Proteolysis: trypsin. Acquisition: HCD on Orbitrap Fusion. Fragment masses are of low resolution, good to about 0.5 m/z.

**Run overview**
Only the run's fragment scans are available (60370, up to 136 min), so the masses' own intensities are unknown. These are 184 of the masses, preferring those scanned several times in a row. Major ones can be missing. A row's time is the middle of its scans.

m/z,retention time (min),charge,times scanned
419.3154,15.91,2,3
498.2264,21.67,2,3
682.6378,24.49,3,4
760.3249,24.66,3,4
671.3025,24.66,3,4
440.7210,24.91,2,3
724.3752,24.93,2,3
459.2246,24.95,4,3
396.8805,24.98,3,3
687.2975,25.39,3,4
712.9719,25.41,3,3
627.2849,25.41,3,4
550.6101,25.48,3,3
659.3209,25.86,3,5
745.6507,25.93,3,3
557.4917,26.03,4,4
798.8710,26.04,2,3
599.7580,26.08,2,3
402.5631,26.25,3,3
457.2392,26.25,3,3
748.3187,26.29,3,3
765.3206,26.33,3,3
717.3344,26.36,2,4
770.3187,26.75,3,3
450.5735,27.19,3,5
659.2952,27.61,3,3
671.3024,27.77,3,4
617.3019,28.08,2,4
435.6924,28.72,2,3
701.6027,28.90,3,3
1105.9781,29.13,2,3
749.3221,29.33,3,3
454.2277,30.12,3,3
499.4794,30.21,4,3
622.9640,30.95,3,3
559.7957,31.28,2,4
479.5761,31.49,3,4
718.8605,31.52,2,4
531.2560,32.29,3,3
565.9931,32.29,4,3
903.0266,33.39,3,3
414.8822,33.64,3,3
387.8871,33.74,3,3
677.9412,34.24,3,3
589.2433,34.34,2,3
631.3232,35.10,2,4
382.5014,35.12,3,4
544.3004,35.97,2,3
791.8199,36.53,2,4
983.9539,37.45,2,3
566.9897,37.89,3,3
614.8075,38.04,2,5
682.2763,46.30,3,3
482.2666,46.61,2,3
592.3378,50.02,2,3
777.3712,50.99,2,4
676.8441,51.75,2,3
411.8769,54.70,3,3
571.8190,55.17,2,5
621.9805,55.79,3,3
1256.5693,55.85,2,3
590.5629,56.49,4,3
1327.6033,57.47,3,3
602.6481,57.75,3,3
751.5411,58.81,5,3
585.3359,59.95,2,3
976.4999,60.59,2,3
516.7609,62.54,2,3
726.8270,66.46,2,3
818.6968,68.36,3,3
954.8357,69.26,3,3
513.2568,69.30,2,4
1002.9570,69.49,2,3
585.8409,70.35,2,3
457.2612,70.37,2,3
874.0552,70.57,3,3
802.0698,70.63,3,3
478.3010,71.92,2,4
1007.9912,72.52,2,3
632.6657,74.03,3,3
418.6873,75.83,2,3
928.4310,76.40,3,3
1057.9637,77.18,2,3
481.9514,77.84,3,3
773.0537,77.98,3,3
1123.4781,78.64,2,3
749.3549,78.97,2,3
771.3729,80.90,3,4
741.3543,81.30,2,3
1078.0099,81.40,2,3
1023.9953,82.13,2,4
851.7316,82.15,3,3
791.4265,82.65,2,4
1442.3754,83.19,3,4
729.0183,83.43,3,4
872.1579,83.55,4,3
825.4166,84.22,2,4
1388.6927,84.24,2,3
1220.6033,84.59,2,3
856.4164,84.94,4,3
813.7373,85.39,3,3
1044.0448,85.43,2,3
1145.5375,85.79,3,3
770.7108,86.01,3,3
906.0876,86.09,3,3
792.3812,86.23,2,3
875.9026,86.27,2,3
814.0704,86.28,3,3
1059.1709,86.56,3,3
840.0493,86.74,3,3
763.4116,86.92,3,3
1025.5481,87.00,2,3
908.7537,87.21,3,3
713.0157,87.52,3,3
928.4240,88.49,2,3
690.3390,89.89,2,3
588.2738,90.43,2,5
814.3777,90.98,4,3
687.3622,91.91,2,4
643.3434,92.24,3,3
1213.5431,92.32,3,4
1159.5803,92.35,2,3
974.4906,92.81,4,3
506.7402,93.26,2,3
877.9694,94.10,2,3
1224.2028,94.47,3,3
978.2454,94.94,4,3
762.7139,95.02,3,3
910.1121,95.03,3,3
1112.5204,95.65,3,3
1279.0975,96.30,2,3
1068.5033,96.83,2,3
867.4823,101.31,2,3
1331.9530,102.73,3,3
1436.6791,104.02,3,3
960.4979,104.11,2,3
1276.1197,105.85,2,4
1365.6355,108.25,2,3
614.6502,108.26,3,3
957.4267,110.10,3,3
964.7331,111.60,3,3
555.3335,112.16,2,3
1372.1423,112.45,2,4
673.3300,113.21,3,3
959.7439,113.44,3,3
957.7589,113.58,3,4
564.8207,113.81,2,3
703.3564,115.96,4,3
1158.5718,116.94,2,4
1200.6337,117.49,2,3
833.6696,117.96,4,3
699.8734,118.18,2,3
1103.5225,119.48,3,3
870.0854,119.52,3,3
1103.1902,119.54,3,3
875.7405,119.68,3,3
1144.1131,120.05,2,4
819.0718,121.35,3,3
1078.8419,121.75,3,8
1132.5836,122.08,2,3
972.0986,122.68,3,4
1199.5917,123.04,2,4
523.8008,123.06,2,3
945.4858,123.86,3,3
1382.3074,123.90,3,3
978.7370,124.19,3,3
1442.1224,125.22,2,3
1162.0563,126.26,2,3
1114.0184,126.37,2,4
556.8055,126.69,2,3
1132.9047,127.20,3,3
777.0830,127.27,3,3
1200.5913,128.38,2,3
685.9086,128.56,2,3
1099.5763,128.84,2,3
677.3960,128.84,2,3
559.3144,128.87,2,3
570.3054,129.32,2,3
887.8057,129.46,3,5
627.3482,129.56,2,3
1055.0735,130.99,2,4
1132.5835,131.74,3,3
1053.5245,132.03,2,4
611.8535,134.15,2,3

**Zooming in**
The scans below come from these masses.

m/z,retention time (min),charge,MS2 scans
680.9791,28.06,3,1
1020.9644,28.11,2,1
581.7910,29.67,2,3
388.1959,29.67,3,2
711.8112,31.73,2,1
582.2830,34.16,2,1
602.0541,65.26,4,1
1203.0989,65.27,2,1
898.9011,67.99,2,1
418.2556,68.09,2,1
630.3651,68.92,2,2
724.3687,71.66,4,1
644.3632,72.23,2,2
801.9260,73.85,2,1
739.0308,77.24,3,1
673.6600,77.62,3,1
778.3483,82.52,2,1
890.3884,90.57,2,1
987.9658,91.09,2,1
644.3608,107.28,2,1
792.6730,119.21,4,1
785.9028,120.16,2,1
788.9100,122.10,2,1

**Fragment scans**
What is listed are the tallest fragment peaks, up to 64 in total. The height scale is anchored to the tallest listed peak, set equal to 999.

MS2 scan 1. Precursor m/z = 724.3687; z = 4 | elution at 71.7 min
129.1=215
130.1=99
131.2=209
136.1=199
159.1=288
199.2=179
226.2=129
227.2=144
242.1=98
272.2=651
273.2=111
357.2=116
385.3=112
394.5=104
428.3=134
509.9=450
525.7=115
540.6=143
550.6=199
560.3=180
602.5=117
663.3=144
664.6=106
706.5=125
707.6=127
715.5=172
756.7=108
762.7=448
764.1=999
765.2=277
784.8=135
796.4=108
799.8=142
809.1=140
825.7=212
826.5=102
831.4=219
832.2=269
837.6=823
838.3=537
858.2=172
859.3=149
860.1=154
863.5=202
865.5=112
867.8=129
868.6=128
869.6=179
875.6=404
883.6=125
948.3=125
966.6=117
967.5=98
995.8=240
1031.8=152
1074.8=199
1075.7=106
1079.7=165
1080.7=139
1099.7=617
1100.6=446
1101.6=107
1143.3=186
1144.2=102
Proposed peptides: {"SALIPQHSAGCDSTPTTKPQWSLELAR": "highly likely, 90%"}
Ions assigned: 764.1 y13++, 837.6 y23+++, 272.2 b3+, 1099.7 y9+, 509.9 y13+++, 762.7 y21+++, 1100.6 y9+ isotope, 995.8 y18++, 131.2 a2+, 1074.8 y20++, 550.6 y9++, 1143.3 y21++, 715.5 y12++, 858.2 y15++, 385.3 b4+

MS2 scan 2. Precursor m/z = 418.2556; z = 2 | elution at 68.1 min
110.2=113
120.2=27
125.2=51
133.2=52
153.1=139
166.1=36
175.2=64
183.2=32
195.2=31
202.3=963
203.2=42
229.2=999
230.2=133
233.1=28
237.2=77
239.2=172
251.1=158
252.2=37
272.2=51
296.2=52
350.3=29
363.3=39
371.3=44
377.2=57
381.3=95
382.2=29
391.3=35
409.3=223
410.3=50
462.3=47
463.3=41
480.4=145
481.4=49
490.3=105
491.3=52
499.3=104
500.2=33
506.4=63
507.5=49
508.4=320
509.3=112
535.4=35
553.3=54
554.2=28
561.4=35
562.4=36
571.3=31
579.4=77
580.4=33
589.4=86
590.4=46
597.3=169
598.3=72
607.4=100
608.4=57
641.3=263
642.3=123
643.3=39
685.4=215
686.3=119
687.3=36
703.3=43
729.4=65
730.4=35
Proposed peptides: {"HTGLVVPL": "almost certain, 98%"}
Ions assigned: 229.2 y2+, 508.4 b5+, 239.2 b2+, 597.3 y6+, 480.4 a5+, 509.3 b5+ isotope, 490.3 b5-H2O+, 607.4 b6+, 381.3 a4+, 589.4 b6-H2O+, 598.3 y6+ isotope, 296.2 b3+, 391.3 b4-H2O+

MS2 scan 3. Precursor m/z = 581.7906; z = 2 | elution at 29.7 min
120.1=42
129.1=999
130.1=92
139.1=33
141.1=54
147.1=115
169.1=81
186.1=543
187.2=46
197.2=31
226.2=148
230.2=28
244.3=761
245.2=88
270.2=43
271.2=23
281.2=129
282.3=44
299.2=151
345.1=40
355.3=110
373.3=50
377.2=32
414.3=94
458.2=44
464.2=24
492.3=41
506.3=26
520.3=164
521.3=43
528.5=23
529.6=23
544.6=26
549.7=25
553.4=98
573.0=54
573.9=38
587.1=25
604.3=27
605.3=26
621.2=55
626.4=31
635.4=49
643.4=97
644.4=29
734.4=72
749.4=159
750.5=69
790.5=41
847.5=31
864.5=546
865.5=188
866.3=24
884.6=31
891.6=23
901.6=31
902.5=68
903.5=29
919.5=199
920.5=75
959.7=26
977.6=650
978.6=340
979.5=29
Proposed peptides: {"GKIDNDFEPK": "almost certain, 99%"}
Ions assigned: 129.1 y1-H2O+, 244.3 y2+, 977.6 y8+, 864.5 y7+, 186.1 b2+, 978.6 y8+ isotope, 919.5 b8+, 865.5 y7+ isotope, 520.3 y4+, 749.4 y6+, 299.2 b3+, 226.2 y2-H2O+, 281.2 b3-H2O+, 147.1 y1+, 355.3 y3-H2O+, 553.4 y9++, 643.4 b6+, 414.3 b4+, 169.1 b2-NH3+, 920.5 b8+ isotope, 750.5 y6+ isotope, 902.5 b8-NH3+, 373.3 y3+, 635.4 y5+, 521.3 y4+ isotope, 120.1 immonium F, 790.5 b7+, 847.5 y7-NH3+, 626.4 b6-NH3+, 903.5 b8-NH3+ isotope, 644.4 b6+ isotope, 959.7 y8-H2O+, 528.5 b5+

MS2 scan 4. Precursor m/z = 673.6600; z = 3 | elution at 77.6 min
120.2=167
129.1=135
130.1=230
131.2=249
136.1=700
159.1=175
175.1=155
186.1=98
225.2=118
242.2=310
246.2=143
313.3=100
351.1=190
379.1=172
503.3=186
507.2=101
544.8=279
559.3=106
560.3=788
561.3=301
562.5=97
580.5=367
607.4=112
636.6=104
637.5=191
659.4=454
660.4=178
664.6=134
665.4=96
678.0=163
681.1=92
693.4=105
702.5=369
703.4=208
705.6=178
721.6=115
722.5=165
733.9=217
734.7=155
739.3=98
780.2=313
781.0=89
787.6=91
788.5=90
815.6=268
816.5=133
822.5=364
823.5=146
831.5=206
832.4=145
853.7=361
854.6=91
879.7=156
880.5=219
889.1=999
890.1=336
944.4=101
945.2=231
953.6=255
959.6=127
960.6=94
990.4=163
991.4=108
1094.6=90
Proposed peptides: {"LQAFGFCEYKEPESTLR isolated at M+1": "more likely than not, 75%"}
Ions assigned: 889.1 y15++, 136.1 immonium Y, 702.5 y6+, 853.7 y14++, 780.2 y13++, 242.2 b2+, 815.6 b14++, 703.4 y6+ isotope, 831.5 y7+, 120.2 immonium F, 678.0 y11++, 175.1 y1+, 664.6 b6+, 959.6 y8+, 225.2 b2-NH3+, 313.3 b3+, 960.6 y8+ isotope

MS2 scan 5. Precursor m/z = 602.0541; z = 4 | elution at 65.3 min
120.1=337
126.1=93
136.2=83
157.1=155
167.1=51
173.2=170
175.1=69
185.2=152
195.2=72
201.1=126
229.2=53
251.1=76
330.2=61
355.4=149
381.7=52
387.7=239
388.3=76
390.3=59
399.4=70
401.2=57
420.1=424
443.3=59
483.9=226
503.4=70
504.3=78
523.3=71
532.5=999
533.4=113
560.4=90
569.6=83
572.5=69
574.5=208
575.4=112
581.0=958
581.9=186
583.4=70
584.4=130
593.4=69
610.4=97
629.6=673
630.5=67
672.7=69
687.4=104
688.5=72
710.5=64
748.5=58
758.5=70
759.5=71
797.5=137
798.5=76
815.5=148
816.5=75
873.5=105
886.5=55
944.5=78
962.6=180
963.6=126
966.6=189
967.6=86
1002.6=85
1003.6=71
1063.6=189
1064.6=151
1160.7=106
Proposed peptides: {"IPMTPTSSFVSPPPPTASPHSNR": "almost certain, 99%"}
Ions assigned: 532.5 y10++, 581.0 y11++, 629.6 y12++, 420.1 y12+++, 120.1 immonium F, 387.7 y11+++, 483.9 y9++, 966.6 y9+, 1063.6 y10+, 962.6 b9+, 157.1 y1-H2O+, 1064.6 y10+ isotope, 815.5 b8+, 797.5 b8-H2O+, 963.6 b9+ isotope, 1160.7 y11+, 610.4 y5+, 560.4 y16+++, 967.6 y9+ isotope, 944.5 b9-H2O+, 798.5 b8-H2O+ isotope, 816.5 b8+ isotope, 593.4 y5-NH3+, 175.1 y1+, 710.5 b7-H2O+, 443.3 b4+

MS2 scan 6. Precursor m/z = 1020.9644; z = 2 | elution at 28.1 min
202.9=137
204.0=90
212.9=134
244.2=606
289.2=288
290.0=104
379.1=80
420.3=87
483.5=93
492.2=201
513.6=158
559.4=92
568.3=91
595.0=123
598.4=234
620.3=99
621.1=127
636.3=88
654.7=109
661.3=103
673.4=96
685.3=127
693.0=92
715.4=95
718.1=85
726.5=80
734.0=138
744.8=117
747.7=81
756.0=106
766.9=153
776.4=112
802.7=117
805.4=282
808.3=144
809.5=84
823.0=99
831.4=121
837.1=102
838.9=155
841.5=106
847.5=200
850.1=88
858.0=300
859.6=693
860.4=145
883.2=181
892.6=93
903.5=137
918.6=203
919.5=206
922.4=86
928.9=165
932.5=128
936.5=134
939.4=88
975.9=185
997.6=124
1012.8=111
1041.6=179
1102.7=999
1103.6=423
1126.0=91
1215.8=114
Proposed peptides: {"MSQCTSSTIPSSSQEKDPK": "highly likely, 90%"}
Ions assigned: 1102.7 y10+, 244.2 y2+, 1103.6 y10+ isotope, 598.4 y5-H2O+, 918.6 y8+, 808.3 b8-H2O+, 831.4 y7+, 744.8 y6+, 1215.8 y11+, 620.3 b6-H2O+, 939.4 b9+, 922.4 b9-NH3+, 726.5 y6-H2O+

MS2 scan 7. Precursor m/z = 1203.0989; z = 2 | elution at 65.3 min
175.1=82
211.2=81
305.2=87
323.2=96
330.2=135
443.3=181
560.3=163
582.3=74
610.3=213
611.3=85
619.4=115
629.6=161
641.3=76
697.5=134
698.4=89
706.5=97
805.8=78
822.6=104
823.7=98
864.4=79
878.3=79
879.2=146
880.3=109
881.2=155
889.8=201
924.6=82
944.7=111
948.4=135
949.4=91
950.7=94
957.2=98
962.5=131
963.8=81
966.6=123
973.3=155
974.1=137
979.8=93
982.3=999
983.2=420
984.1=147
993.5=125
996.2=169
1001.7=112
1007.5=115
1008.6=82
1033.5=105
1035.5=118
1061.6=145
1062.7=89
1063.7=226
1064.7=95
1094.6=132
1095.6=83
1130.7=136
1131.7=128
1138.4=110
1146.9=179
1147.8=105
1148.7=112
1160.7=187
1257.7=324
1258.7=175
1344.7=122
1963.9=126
The same neutral mass as scan 5, in a different charge state and at about the same time. Recurring here: that scan's b4+, b9+, y1+, y5+, y9+, y10+, y11+ and y12++.
Proposed peptides: {"IPMTPTSSFVSPPPPTASPHSNR": "almost certain, 99%"}
Ions assigned: 982.3 y19++, 1257.7 y12+, 1063.7 y10+, 610.3 y5+, 1160.7 y11+, 443.3 b4+, 1146.9 y22++, 1258.7 y12+ isotope, 629.6 y12++, 973.3 y19-H2O++, 1061.6 b10+, 1130.7 b11-H2O+, 697.5 y6+, 962.5 b9+, 966.6 y9+, 1344.7 y13+, 1148.7 b11+, 944.7 b9-H2O+, 1064.7 y10+ isotope, 1062.7 b10+ isotope, 611.3 y5+ isotope, 924.6 y18-H2O++, 175.1 y1+, 211.2 b2+, 641.3 b6+

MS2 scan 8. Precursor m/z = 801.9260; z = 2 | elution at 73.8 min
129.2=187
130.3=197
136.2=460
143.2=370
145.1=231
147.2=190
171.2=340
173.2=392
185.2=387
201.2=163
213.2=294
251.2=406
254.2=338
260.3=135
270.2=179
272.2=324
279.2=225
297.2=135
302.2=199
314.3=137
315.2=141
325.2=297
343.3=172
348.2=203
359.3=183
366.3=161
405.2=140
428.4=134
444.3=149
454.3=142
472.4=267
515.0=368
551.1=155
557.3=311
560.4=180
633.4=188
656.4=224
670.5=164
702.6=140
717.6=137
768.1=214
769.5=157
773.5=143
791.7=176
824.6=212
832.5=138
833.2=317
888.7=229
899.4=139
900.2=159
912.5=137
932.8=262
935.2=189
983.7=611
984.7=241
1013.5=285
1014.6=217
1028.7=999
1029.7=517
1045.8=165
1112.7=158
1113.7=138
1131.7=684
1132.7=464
Proposed peptides: {"GITAECPTQTEIVLK": "highly likely, 90%"}
Ions assigned: 1028.7 y9+, 1131.7 y10+, 1029.7 y9+ isotope, 1132.7 y10+ isotope, 143.2 a2+, 515.0 y9++, 171.2 b2+, 254.2 b3-H2O+, 272.2 b3+, 557.3 b6-H2O+, 325.2 b4-H2O+, 472.4 b5+ or y4+, 147.2 y1+, 129.2 y1-H2O+, 359.3 y3+, 343.3 b4+, 444.3 a5+, 773.5 b8+ or y14++, 454.3 b5-H2O+, 315.2 a4+, 702.6 y6+, 260.3 y2+

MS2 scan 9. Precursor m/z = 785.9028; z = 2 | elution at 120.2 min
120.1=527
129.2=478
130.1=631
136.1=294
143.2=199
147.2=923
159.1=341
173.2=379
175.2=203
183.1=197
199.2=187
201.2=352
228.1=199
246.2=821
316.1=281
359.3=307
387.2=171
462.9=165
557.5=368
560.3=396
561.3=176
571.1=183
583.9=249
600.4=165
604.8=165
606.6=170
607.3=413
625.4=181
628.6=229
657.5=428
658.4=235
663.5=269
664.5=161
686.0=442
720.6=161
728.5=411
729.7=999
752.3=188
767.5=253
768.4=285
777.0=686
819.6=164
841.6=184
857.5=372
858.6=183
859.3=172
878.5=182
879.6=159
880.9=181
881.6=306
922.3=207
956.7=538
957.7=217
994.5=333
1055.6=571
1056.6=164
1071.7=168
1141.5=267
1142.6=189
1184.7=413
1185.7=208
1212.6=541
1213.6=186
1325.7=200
Proposed peptides: {"LSDAEVDELFALVK and a sodium ion in place of a proton (+21.982 Da), position not fixed by the fragments": "highly likely, 90%"}
Ions assigned: 729.7 y13++, 147.2 y1+, 246.2 y2+, 777.0 precursor-H2O++, 130.1 y1-NH3+, 1055.6 y9+, 1212.6 b11+, 956.7 y8+, 120.1 immonium F, 129.2 y1-H2O+, 686.0 y12++, 1184.7 y10+, 173.2 a2+, 201.2 b2+, 994.5 b9+, 359.3 y3+, 316.1 b3+, 1141.5 b10+, 583.9 y10-H2O++, 628.6 y11++, 957.7 y8+ isotope, 1185.7 y10+ isotope, 1325.7 b12+, 228.1 y2-H2O+, 183.1 b2-H2O+, 1142.6 b10+ isotope, 752.3 b7+, 1213.6 b11+ isotope, 387.2 b4+, 1056.6 y9+ isotope, 819.6 y7+, 720.6 y13-H2O++

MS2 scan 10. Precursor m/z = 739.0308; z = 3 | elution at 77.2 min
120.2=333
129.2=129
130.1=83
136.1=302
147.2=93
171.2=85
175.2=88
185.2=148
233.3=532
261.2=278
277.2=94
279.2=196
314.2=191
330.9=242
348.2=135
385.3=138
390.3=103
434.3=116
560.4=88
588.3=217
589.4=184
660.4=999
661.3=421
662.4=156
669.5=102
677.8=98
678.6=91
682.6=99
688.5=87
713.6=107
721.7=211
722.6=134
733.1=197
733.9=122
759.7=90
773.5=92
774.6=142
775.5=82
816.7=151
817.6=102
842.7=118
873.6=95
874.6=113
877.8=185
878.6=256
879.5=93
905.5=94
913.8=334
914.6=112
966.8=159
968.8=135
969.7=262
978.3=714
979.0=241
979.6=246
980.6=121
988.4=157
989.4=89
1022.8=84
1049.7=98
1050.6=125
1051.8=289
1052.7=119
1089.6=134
Proposed peptides: {"IFEAAELSHQTNTLPEVCGR": "highly likely, 90%"}
Ions assigned: 660.4 y6+, 978.3 y18++, 233.3 a2+, 913.8 y17++, 120.2 immonium F, 1051.8 y19++, 261.2 b2+, 330.9 y6++, 733.1 precursor-H2O+++, 988.4 y9+, 774.6 b7+, 1089.6 y10+, 842.7 y15++, 434.3 y4+, 874.6 y8+, 390.3 b3+, 677.8 y12++, 773.5 y7+, 989.4 y9+ isotope, 175.2 y1+, 775.5 b7+ isotope

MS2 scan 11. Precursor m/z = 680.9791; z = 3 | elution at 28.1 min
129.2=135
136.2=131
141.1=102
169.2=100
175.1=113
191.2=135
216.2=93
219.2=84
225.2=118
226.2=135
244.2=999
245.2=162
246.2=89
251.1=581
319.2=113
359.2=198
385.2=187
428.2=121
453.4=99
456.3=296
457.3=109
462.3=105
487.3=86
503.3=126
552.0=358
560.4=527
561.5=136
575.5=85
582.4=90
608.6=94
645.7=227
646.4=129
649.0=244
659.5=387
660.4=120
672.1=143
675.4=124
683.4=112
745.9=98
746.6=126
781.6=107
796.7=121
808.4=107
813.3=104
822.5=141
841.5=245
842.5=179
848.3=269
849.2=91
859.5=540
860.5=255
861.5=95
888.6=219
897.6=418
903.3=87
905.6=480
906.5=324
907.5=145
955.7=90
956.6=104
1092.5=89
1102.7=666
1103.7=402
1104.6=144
Proposed peptides: {"MSQCTSSTIPSSSQEKDPK": "highly likely, 90%"}
Ions assigned: 244.2 y2+, 1102.7 y10+, 1103.7 y10+ isotope, 552.0 y10++, 848.3 y16++, 359.2 y3+, 129.2 y1-H2O+, 503.3 y9++, 796.7 y15++, 319.2 a3+, 808.4 b8-H2O+, 745.9 y14++, 608.6 y11++ or y17+++, 955.7 y18++, 487.3 y4+, 219.2 b2+

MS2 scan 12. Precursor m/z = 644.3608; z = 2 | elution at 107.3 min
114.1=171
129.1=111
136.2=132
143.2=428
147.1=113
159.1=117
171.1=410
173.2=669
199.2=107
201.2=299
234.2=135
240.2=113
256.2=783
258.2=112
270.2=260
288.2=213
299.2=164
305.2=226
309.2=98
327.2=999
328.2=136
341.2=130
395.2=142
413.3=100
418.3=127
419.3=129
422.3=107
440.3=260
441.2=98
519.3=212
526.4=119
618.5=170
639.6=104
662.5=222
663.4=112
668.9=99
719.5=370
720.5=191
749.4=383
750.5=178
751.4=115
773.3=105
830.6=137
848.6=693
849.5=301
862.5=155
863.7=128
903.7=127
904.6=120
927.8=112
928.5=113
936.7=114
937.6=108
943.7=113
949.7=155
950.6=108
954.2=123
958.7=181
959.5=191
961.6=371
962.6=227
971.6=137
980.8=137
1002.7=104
Proposed peptides: {"(fo)-INALETVTIASK": "highly likely, 90%"}
Ions assigned: 327.2 b3+, 256.2 b2+, 848.6 y8+, 961.6 y9+, 719.5 y7+, 849.5 y8+ isotope, 440.3 b4+, 962.6 y9+ isotope, 305.2 y3+, 288.2 y3-NH3+, 519.3 y5+, 720.5 y7+ isotope, 114.1 a1+, 618.5 y6+, 299.2 a3+, 830.6 y8-H2O+, 234.2 y2+, 418.3 y4+, 147.1 y1+, 129.1 y1-H2O+, 422.3 b4-H2O+, 309.2 b3-H2O+, 441.2 b4+ isotope

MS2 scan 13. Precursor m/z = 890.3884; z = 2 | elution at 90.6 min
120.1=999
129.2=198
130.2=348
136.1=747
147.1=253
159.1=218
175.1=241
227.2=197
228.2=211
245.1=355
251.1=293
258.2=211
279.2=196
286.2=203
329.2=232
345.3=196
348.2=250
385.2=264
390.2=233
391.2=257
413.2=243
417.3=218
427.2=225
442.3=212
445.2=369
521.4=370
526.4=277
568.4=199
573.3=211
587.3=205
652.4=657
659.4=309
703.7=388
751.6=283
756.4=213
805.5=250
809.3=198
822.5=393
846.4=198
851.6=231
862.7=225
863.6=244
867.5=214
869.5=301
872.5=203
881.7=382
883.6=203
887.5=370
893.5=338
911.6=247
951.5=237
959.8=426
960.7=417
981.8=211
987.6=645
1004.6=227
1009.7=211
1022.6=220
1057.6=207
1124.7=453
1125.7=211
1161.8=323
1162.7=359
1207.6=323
Proposed peptides: {"(pyro)-QDAFQGQEAAVMMDQK": "almost certain, 99%"}
Ions assigned: 120.1 immonium F, 652.4 y5+, 822.5 y7+, 881.7 precursor-H2O++, 521.4 y4+, 887.5 b8+, 445.2 b4+, 130.2 y1-NH3+, 893.5 y8+, 1207.6 y11+, 751.6 y6+, 147.1 y1+, 805.5 y7-NH3+, 390.2 y3+, 1004.6 y9-H2O+, 427.2 b4-H2O+, 1022.6 y9+, 417.3 a4+, 258.2 y2-NH3+, 573.3 b5+, 129.2 y1-H2O+, 227.2 b2+

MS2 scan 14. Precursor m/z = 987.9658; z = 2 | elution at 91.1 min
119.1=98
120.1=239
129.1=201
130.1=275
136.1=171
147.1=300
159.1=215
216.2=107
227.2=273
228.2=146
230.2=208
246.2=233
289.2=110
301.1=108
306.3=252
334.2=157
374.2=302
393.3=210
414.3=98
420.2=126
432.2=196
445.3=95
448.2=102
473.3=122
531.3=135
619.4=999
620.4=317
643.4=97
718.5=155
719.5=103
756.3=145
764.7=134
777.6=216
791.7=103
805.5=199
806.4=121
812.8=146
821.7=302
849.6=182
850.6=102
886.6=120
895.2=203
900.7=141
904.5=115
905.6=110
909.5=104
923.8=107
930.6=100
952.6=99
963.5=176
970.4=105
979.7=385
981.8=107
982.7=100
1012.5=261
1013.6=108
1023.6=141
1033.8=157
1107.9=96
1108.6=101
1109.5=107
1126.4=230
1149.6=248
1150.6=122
Proposed peptides: {"WFNTNYHYMVPEFVK": "almost certain, 99%"}
Ions assigned: 619.4 y5+, 620.4 y5+ isotope, 821.7 y13++, 147.1 y1+, 130.1 y1-NH3+, 1012.5 y8+, 306.3 a2+, 1149.6 y9+, 120.1 immonium F, 246.2 y2+, 1126.4 b8+, 393.3 y3+, 129.1 y1-H2O+, 849.6 y7+, 963.5 b7+, 136.1 immonium Y, 334.2 b2+, 718.5 y6+, 531.3 b4-H2O+, 420.2 a3+, 1150.6 y9+ isotope, 1013.6 y8+ isotope, 1109.5 b8-NH3+, 448.2 b3+, 850.6 y7+ isotope

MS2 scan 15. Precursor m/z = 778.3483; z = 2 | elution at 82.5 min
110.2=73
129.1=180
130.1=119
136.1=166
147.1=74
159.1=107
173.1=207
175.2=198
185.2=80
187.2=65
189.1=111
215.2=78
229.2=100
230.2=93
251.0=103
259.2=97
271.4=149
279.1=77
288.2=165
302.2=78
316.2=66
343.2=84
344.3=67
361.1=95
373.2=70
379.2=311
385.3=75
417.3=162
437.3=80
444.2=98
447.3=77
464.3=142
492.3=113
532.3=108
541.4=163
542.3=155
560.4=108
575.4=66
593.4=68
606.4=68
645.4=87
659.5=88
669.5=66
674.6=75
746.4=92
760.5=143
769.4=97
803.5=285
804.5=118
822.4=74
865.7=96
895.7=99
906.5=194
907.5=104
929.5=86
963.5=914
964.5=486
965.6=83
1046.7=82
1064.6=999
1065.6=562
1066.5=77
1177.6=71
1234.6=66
Proposed peptides: {"SCMGLTGCGTIDELR": "highly likely, 90%"}
Ions assigned: 1064.6 y10+, 963.5 y9+, 1065.6 y10+ isotope, 964.5 y9+ isotope, 379.2 b4+, 803.5 y7+, 173.1 b2-H2O+, 175.2 y1+, 906.5 y8+, 288.2 y2+, 417.3 y3+, 464.3 a5+, 804.5 y7+ isotope, 492.3 b5+, 532.3 y4+, 907.5 y8+ isotope, 769.4 precursor-H2O++, 361.1 b4-H2O+, 746.4 y6+, 645.4 y5+, 674.6 y13-H2O++, 1177.6 y11+, 593.4 b6+, 1234.6 y12+, 575.4 b6-H2O+

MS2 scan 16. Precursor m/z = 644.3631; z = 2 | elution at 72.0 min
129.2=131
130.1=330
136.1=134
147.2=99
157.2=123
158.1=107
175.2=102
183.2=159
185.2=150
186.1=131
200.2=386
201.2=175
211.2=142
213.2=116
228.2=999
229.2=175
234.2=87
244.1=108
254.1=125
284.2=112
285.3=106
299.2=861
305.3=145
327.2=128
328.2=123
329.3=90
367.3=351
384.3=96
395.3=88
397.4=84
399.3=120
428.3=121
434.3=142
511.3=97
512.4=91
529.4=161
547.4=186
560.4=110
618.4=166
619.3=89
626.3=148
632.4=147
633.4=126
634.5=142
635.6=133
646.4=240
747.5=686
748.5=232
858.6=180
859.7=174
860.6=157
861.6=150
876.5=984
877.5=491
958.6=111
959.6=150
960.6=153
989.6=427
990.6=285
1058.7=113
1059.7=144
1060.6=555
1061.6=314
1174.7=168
Same precursor as scan 12, but 35 min earlier. A modification may sit on another residue here, which would move the fragments between the two sites. Shared peaks include scan 12's y1+, y2+ and y3+.
Proposed peptides: {"INALETVT(fo)IASK": "more likely than not, 75%", "INALETVTIAS(fo)K": "less likely, 5%"}
Ions assigned for the leading candidate: 228.2 b2+, 876.5 y8+, 299.2 b3+, 747.5 y7+, 1060.6 y10+, 877.5 y8+ isotope, 989.6 y9+, 200.2 a2+, 130.1 y1-NH3+, 1061.6 y10+ isotope, 990.6 y9+ isotope, 646.4 y6+, 748.5 y7+ isotope, 547.4 y5+, 1174.7 y11+, 529.4 y5-H2O+, 305.3 y3+, 211.2 b2-NH3+, 129.2 y1-H2O+, 147.2 y1+, 384.3 a4+, 395.3 b4-NH3+, 234.2 y2+

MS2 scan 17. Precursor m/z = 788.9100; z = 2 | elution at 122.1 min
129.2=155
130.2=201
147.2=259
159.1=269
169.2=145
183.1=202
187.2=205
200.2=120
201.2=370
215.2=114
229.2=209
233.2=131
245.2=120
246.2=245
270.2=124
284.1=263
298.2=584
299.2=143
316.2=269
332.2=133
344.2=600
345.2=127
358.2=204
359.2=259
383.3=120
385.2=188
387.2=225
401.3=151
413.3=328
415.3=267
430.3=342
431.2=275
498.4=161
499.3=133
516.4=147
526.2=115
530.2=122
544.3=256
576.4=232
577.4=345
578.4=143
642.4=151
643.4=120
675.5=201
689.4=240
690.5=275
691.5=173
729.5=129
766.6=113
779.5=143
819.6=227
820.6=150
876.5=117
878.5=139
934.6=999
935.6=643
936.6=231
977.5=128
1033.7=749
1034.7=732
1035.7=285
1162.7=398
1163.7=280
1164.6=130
Proposed peptides: {"(fo)-LSDAEVDELFALVK": "less likely, 25%", "LS(fo)DAEVDELFALVK": "less likely, 10%"}
Ions assigned for the leading candidate: 934.6 y8+, 1033.7 y9+, 935.6 y8+ isotope, 344.2 b3+, 1162.7 y10+, 201.2 a2+, 577.4 y5+, 430.3 y4+, 1163.7 y10+ isotope, 690.5 y6+, 316.2 a3+, 415.3 b4+, 147.2 y1+, 359.2 y3+, 544.3 b5+, 246.2 y2+, 819.6 y7+, 387.2 a4+, 229.2 b2+, 130.2 y1-NH3+, 129.2 y1-H2O+, 820.6 y7+ isotope, 516.4 a5+, 578.4 y5+ isotope, 643.4 b6+, 526.2 b5-H2O+

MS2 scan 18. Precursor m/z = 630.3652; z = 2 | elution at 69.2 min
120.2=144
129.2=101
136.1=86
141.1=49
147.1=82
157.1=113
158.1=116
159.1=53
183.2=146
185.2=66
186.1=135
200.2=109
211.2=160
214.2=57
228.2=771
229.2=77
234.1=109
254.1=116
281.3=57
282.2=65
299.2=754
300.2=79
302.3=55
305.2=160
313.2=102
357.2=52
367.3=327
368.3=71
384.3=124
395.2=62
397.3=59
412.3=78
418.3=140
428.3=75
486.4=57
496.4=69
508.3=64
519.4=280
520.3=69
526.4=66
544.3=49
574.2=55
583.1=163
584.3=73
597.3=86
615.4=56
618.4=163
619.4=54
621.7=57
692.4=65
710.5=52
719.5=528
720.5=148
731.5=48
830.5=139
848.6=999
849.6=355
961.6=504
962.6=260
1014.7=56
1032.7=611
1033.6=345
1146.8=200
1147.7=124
Against scan 12, this peptide measures about 27.99 Da lighter. The peaks in common include scan 12's y2+, y3+, y4+, y5+, y6+, y7+, y8+ and y9+. Shifted by that mass: that scan's b2+ to 228.2, b3+ to 299.2, b4+ to 412.3.
Proposed peptides: {"INALETVTIASK": "almost certain, 99%"}
Ions assigned: 848.6 y8+, 228.2 b2+, 299.2 b3+, 1032.7 y10+, 719.5 y7+, 961.6 y9+, 849.6 y8+ isotope, 1033.6 y10+ isotope, 519.4 y5+, 962.6 y9+ isotope, 1146.8 y11+, 618.4 y6+, 305.2 y3+, 211.2 b2-NH3+, 720.5 y7+ isotope, 418.3 y4+, 830.5 y8-H2O+, 384.3 a4+, 1147.7 y11+ isotope, 234.1 y2+, 200.2 a2+, 129.2 y1-H2O+, 147.1 y1+, 412.3 b4+, 520.3 y5+ isotope, 282.2 b3-NH3+, 395.2 b4-NH3+, 281.3 b3-H2O+, 1014.7 y10-H2O+, 619.4 y6+ isotope

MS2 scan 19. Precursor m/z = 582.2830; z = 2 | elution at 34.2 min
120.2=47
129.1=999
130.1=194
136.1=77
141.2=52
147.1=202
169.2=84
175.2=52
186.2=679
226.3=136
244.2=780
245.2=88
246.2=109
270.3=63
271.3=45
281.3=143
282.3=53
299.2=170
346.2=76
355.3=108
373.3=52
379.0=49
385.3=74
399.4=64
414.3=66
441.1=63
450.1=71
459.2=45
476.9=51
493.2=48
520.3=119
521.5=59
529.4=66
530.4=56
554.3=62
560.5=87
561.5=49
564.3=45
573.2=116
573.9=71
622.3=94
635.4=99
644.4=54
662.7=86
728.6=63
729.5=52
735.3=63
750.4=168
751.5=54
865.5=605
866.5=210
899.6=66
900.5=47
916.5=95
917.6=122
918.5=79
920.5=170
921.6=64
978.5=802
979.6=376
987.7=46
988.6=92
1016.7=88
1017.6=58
Relative to scan 3, this peptide measures about 0.98 Da heavier. The peaks in common include that scan's b2+, b3+, b4+, y1+, y2+, y3+, y4+ and y5+.
Proposed peptides: {"GKIDN(deam)DFEPK": "almost certain, 99%"}
Ions assigned: 129.1 y1-H2O+, 978.5 y8+, 244.2 y2+, 186.2 b2+, 865.5 y7+, 979.6 y8+ isotope, 866.5 y7+ isotope, 147.1 y1+, 920.5 b8+, 299.2 b3+, 750.4 y6+, 281.3 b3-H2O+, 226.3 y2-H2O+, 520.3 y4+, 573.2 precursor-H2O++, 355.3 y3-H2O+, 635.4 y5+, 169.2 b2-NH3+, 414.3 b4+, 529.4 b5+, 921.6 b8+ isotope, 644.4 b6+, 751.5 y6+ isotope, 373.3 y3+, 120.2 immonium F

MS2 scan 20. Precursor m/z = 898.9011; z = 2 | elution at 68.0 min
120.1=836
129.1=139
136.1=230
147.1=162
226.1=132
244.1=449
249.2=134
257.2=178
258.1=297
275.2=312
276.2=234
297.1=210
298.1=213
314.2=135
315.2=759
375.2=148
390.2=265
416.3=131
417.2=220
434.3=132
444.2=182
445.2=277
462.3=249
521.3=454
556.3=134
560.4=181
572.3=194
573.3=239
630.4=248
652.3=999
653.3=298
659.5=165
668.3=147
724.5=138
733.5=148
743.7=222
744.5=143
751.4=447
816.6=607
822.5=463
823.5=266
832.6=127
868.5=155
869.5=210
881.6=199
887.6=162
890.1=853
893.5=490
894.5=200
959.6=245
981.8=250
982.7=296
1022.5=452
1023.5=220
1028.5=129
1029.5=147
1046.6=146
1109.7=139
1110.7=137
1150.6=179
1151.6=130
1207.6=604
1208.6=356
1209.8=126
Compared with scan 13, the neutral mass is about 17.03 Da heavier. The peaks in common include scan 13's y3+, y4+, y5+, y6+, y7+, y8+, y9+ and y11+. Moved by the same mass: that scan's b2+ to 244.1, b4+ to 462.3.
Proposed peptides: {"QDAFQGQEAAVMMDQK": "almost certain, 99%"}
Ions assigned: 652.3 y5+, 890.1 precursor-H2O++, 120.1 immonium F, 315.2 b3+, 1207.6 y11+, 893.5 y8+, 822.5 y7+, 521.3 y4+, 1022.5 y9+, 244.1 b2+, 751.4 y6+, 1208.6 y11+ isotope, 275.2 y2+, 653.3 y5+ isotope, 445.2 b4-NH3+, 823.5 y7+ isotope, 390.2 y3+, 462.3 b4+, 630.4 b6-NH3+, 573.3 b5-NH3+, 1023.5 y9+ isotope, 298.1 b3-NH3+, 297.1 b3-H2O+, 894.5 y8+ isotope, 572.3 b5-H2O+, 444.2 b4-H2O+, 1150.6 y10+, 257.2 y2-H2O+, 147.1 y1+, 1029.5 b10-NH3+, 668.3 y12++, 1046.6 b10+, 129.1 y1-H2O+, 434.3 a4+, 226.1 b2-H2O+, 1151.6 y10+ isotope, 1028.5 b10-H2O+

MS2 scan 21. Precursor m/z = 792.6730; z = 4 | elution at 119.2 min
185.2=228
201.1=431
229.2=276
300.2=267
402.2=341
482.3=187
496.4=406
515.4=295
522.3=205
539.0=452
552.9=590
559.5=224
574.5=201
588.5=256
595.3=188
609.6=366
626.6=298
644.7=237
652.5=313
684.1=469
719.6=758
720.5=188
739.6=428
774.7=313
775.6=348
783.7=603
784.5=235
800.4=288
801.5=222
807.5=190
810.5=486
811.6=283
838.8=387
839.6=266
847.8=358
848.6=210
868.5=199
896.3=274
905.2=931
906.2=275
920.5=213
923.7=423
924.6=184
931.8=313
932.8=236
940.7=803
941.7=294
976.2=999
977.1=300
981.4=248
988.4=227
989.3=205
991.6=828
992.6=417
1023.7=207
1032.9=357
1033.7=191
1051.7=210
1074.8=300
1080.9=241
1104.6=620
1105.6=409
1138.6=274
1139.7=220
Proposed peptides: {"GN(deam)GVNQHVLAILAADQQADLSQLASHIGGLR": "about even, 45%", "GNGVN(deam)QHVLAILAADQQADLSQLASHIGGLR": "less likely, 35%", "GNGVNQ(deam)HVLAILAADQQADLSQLASHIGGLR": "less likely, 10%"}
Ions assigned for the leading candidate: 976.2 y19++, 905.2 y17++, 991.6 b10+, 940.7 y18++, 719.6 y14++, 1104.6 b11+, 783.7 y15++, 552.9 b11++, 810.5 y8+, 684.1 y13++, 739.6 y7+, 923.7 y9+, 992.6 b10+ isotope, 1105.6 b11+ isotope, 496.4 b10++, 609.6 b12++, 847.8 y16++, 1032.9 y20++, 402.2 y4+, 652.5 y6+, 626.6 y12++, 515.4 y5+, 811.6 y8+ isotope, 1138.6 y11+, 1139.7 y11+ isotope, 920.5 b9+, 1051.7 y10+, 1023.7 y20-H2O++, 807.5 b8+, 924.6 y9+ isotope

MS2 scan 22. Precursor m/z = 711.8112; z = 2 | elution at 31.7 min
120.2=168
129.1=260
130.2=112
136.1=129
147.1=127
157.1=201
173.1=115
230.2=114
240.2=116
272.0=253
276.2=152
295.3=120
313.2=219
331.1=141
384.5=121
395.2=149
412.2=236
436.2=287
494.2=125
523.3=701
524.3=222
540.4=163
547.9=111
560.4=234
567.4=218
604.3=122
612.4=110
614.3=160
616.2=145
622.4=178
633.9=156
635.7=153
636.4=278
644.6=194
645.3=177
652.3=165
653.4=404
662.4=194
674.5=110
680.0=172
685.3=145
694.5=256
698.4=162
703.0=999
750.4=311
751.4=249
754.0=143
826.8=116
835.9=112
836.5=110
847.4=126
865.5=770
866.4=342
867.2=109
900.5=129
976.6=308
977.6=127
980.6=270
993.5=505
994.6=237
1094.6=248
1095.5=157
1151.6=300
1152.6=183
Proposed peptides: {"VGDGTQDNLSGCEK": "highly likely, 90%"}
Ions assigned: 703.0 precursor-H2O++, 865.5 y8+, 523.3 y5+, 993.5 y9+, 653.4 y13-H2O++, 866.4 y8+ isotope, 750.4 y7+, 1151.6 y11+, 436.2 y4+, 636.4 y6+, 129.1 a2+ or y1-H2O+, 272.0 b3+, 1094.6 y10+, 994.6 y9+ isotope, 412.2 b5-H2O+, 524.3 y5+ isotope, 157.1 b2+, 662.4 y13++, 1152.6 y11+ isotope, 540.4 b6-H2O+, 1095.5 y10+ isotope, 633.9 y12++, 276.2 y2+, 900.5 b9+, 147.1 y1+, 847.4 y8-H2O+, 547.9 y10++

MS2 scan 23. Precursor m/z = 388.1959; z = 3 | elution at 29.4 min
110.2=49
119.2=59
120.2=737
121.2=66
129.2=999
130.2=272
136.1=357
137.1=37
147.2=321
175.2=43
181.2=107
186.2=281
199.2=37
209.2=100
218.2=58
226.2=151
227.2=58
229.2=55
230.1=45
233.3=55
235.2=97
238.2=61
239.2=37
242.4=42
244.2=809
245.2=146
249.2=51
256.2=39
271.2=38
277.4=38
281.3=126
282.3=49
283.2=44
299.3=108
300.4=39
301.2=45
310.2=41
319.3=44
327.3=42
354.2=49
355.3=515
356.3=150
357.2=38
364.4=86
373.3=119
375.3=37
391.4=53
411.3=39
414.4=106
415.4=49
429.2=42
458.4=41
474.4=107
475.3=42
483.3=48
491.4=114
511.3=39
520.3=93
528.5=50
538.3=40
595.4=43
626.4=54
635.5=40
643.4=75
The same neutral mass as scan 3, at another charge and at about the same time. Recurring here: scan 3's b3+, b4+, b6+, y1+, y2+, y3+, y4+ and y5+.
Proposed peptides: {"GKIDNDFEPK": "almost certain, 99%"}
Ions assigned: 129.2 y1-H2O+, 244.2 y2+, 120.2 immonium F, 355.3 y3-H2O+, 147.2 y1+, 186.2 b2+, 226.2 y2-H2O+, 281.3 b3-H2O+, 373.3 y3+, 299.3 b3+, 414.4 b4+, 520.3 y4+, 643.4 b6+, 635.5 y5+, 375.3 y6++

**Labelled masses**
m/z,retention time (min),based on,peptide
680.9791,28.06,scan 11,MSQCTSSTIPSSSQEKDPK
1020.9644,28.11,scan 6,MSQCTSSTIPSSSQEKDPK
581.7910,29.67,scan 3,GKIDNDFEPK
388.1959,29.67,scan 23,GKIDNDFEPK
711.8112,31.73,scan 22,VGDGTQDNLSGCEK
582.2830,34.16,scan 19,GKIDN(deam)DFEPK
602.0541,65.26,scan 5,IPMTPTSSFVSPPPPTASPHSNR
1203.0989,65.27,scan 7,IPMTPTSSFVSPPPPTASPHSNR
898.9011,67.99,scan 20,QDAFQGQEAAVMMDQK
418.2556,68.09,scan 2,HTGLVVPL
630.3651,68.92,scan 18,INALETVTIASK
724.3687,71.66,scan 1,SALIPQHSAGCDSTPTTKPQWSLELAR
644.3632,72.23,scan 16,INALETVT(fo)IASK (site uncertain)
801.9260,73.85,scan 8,GITAECPTQTEIVLK
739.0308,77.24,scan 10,IFEAAELSHQTNTLPEVCGR
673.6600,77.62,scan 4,LQAFGFCEYKEPESTLR isolated at M+1 (uncertain)
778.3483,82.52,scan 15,SCMGLTGCGTIDELR
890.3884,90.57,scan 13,(pyro)-QDAFQGQEAAVMMDQK
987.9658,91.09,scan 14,WFNTNYHYMVPEFVK
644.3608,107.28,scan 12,(fo)-INALETVTIASK
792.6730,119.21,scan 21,GN(deam)GVNQHVLAILAADQQADLSQLASHIGGLR (site uncertain)
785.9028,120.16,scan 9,"LSDAEVDELFALVK, carrying a sodium ion in place of a proton (+21.982 Da) at an undetermined site"
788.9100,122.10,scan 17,(fo)-LSDAEVDELFALVK (only a guess)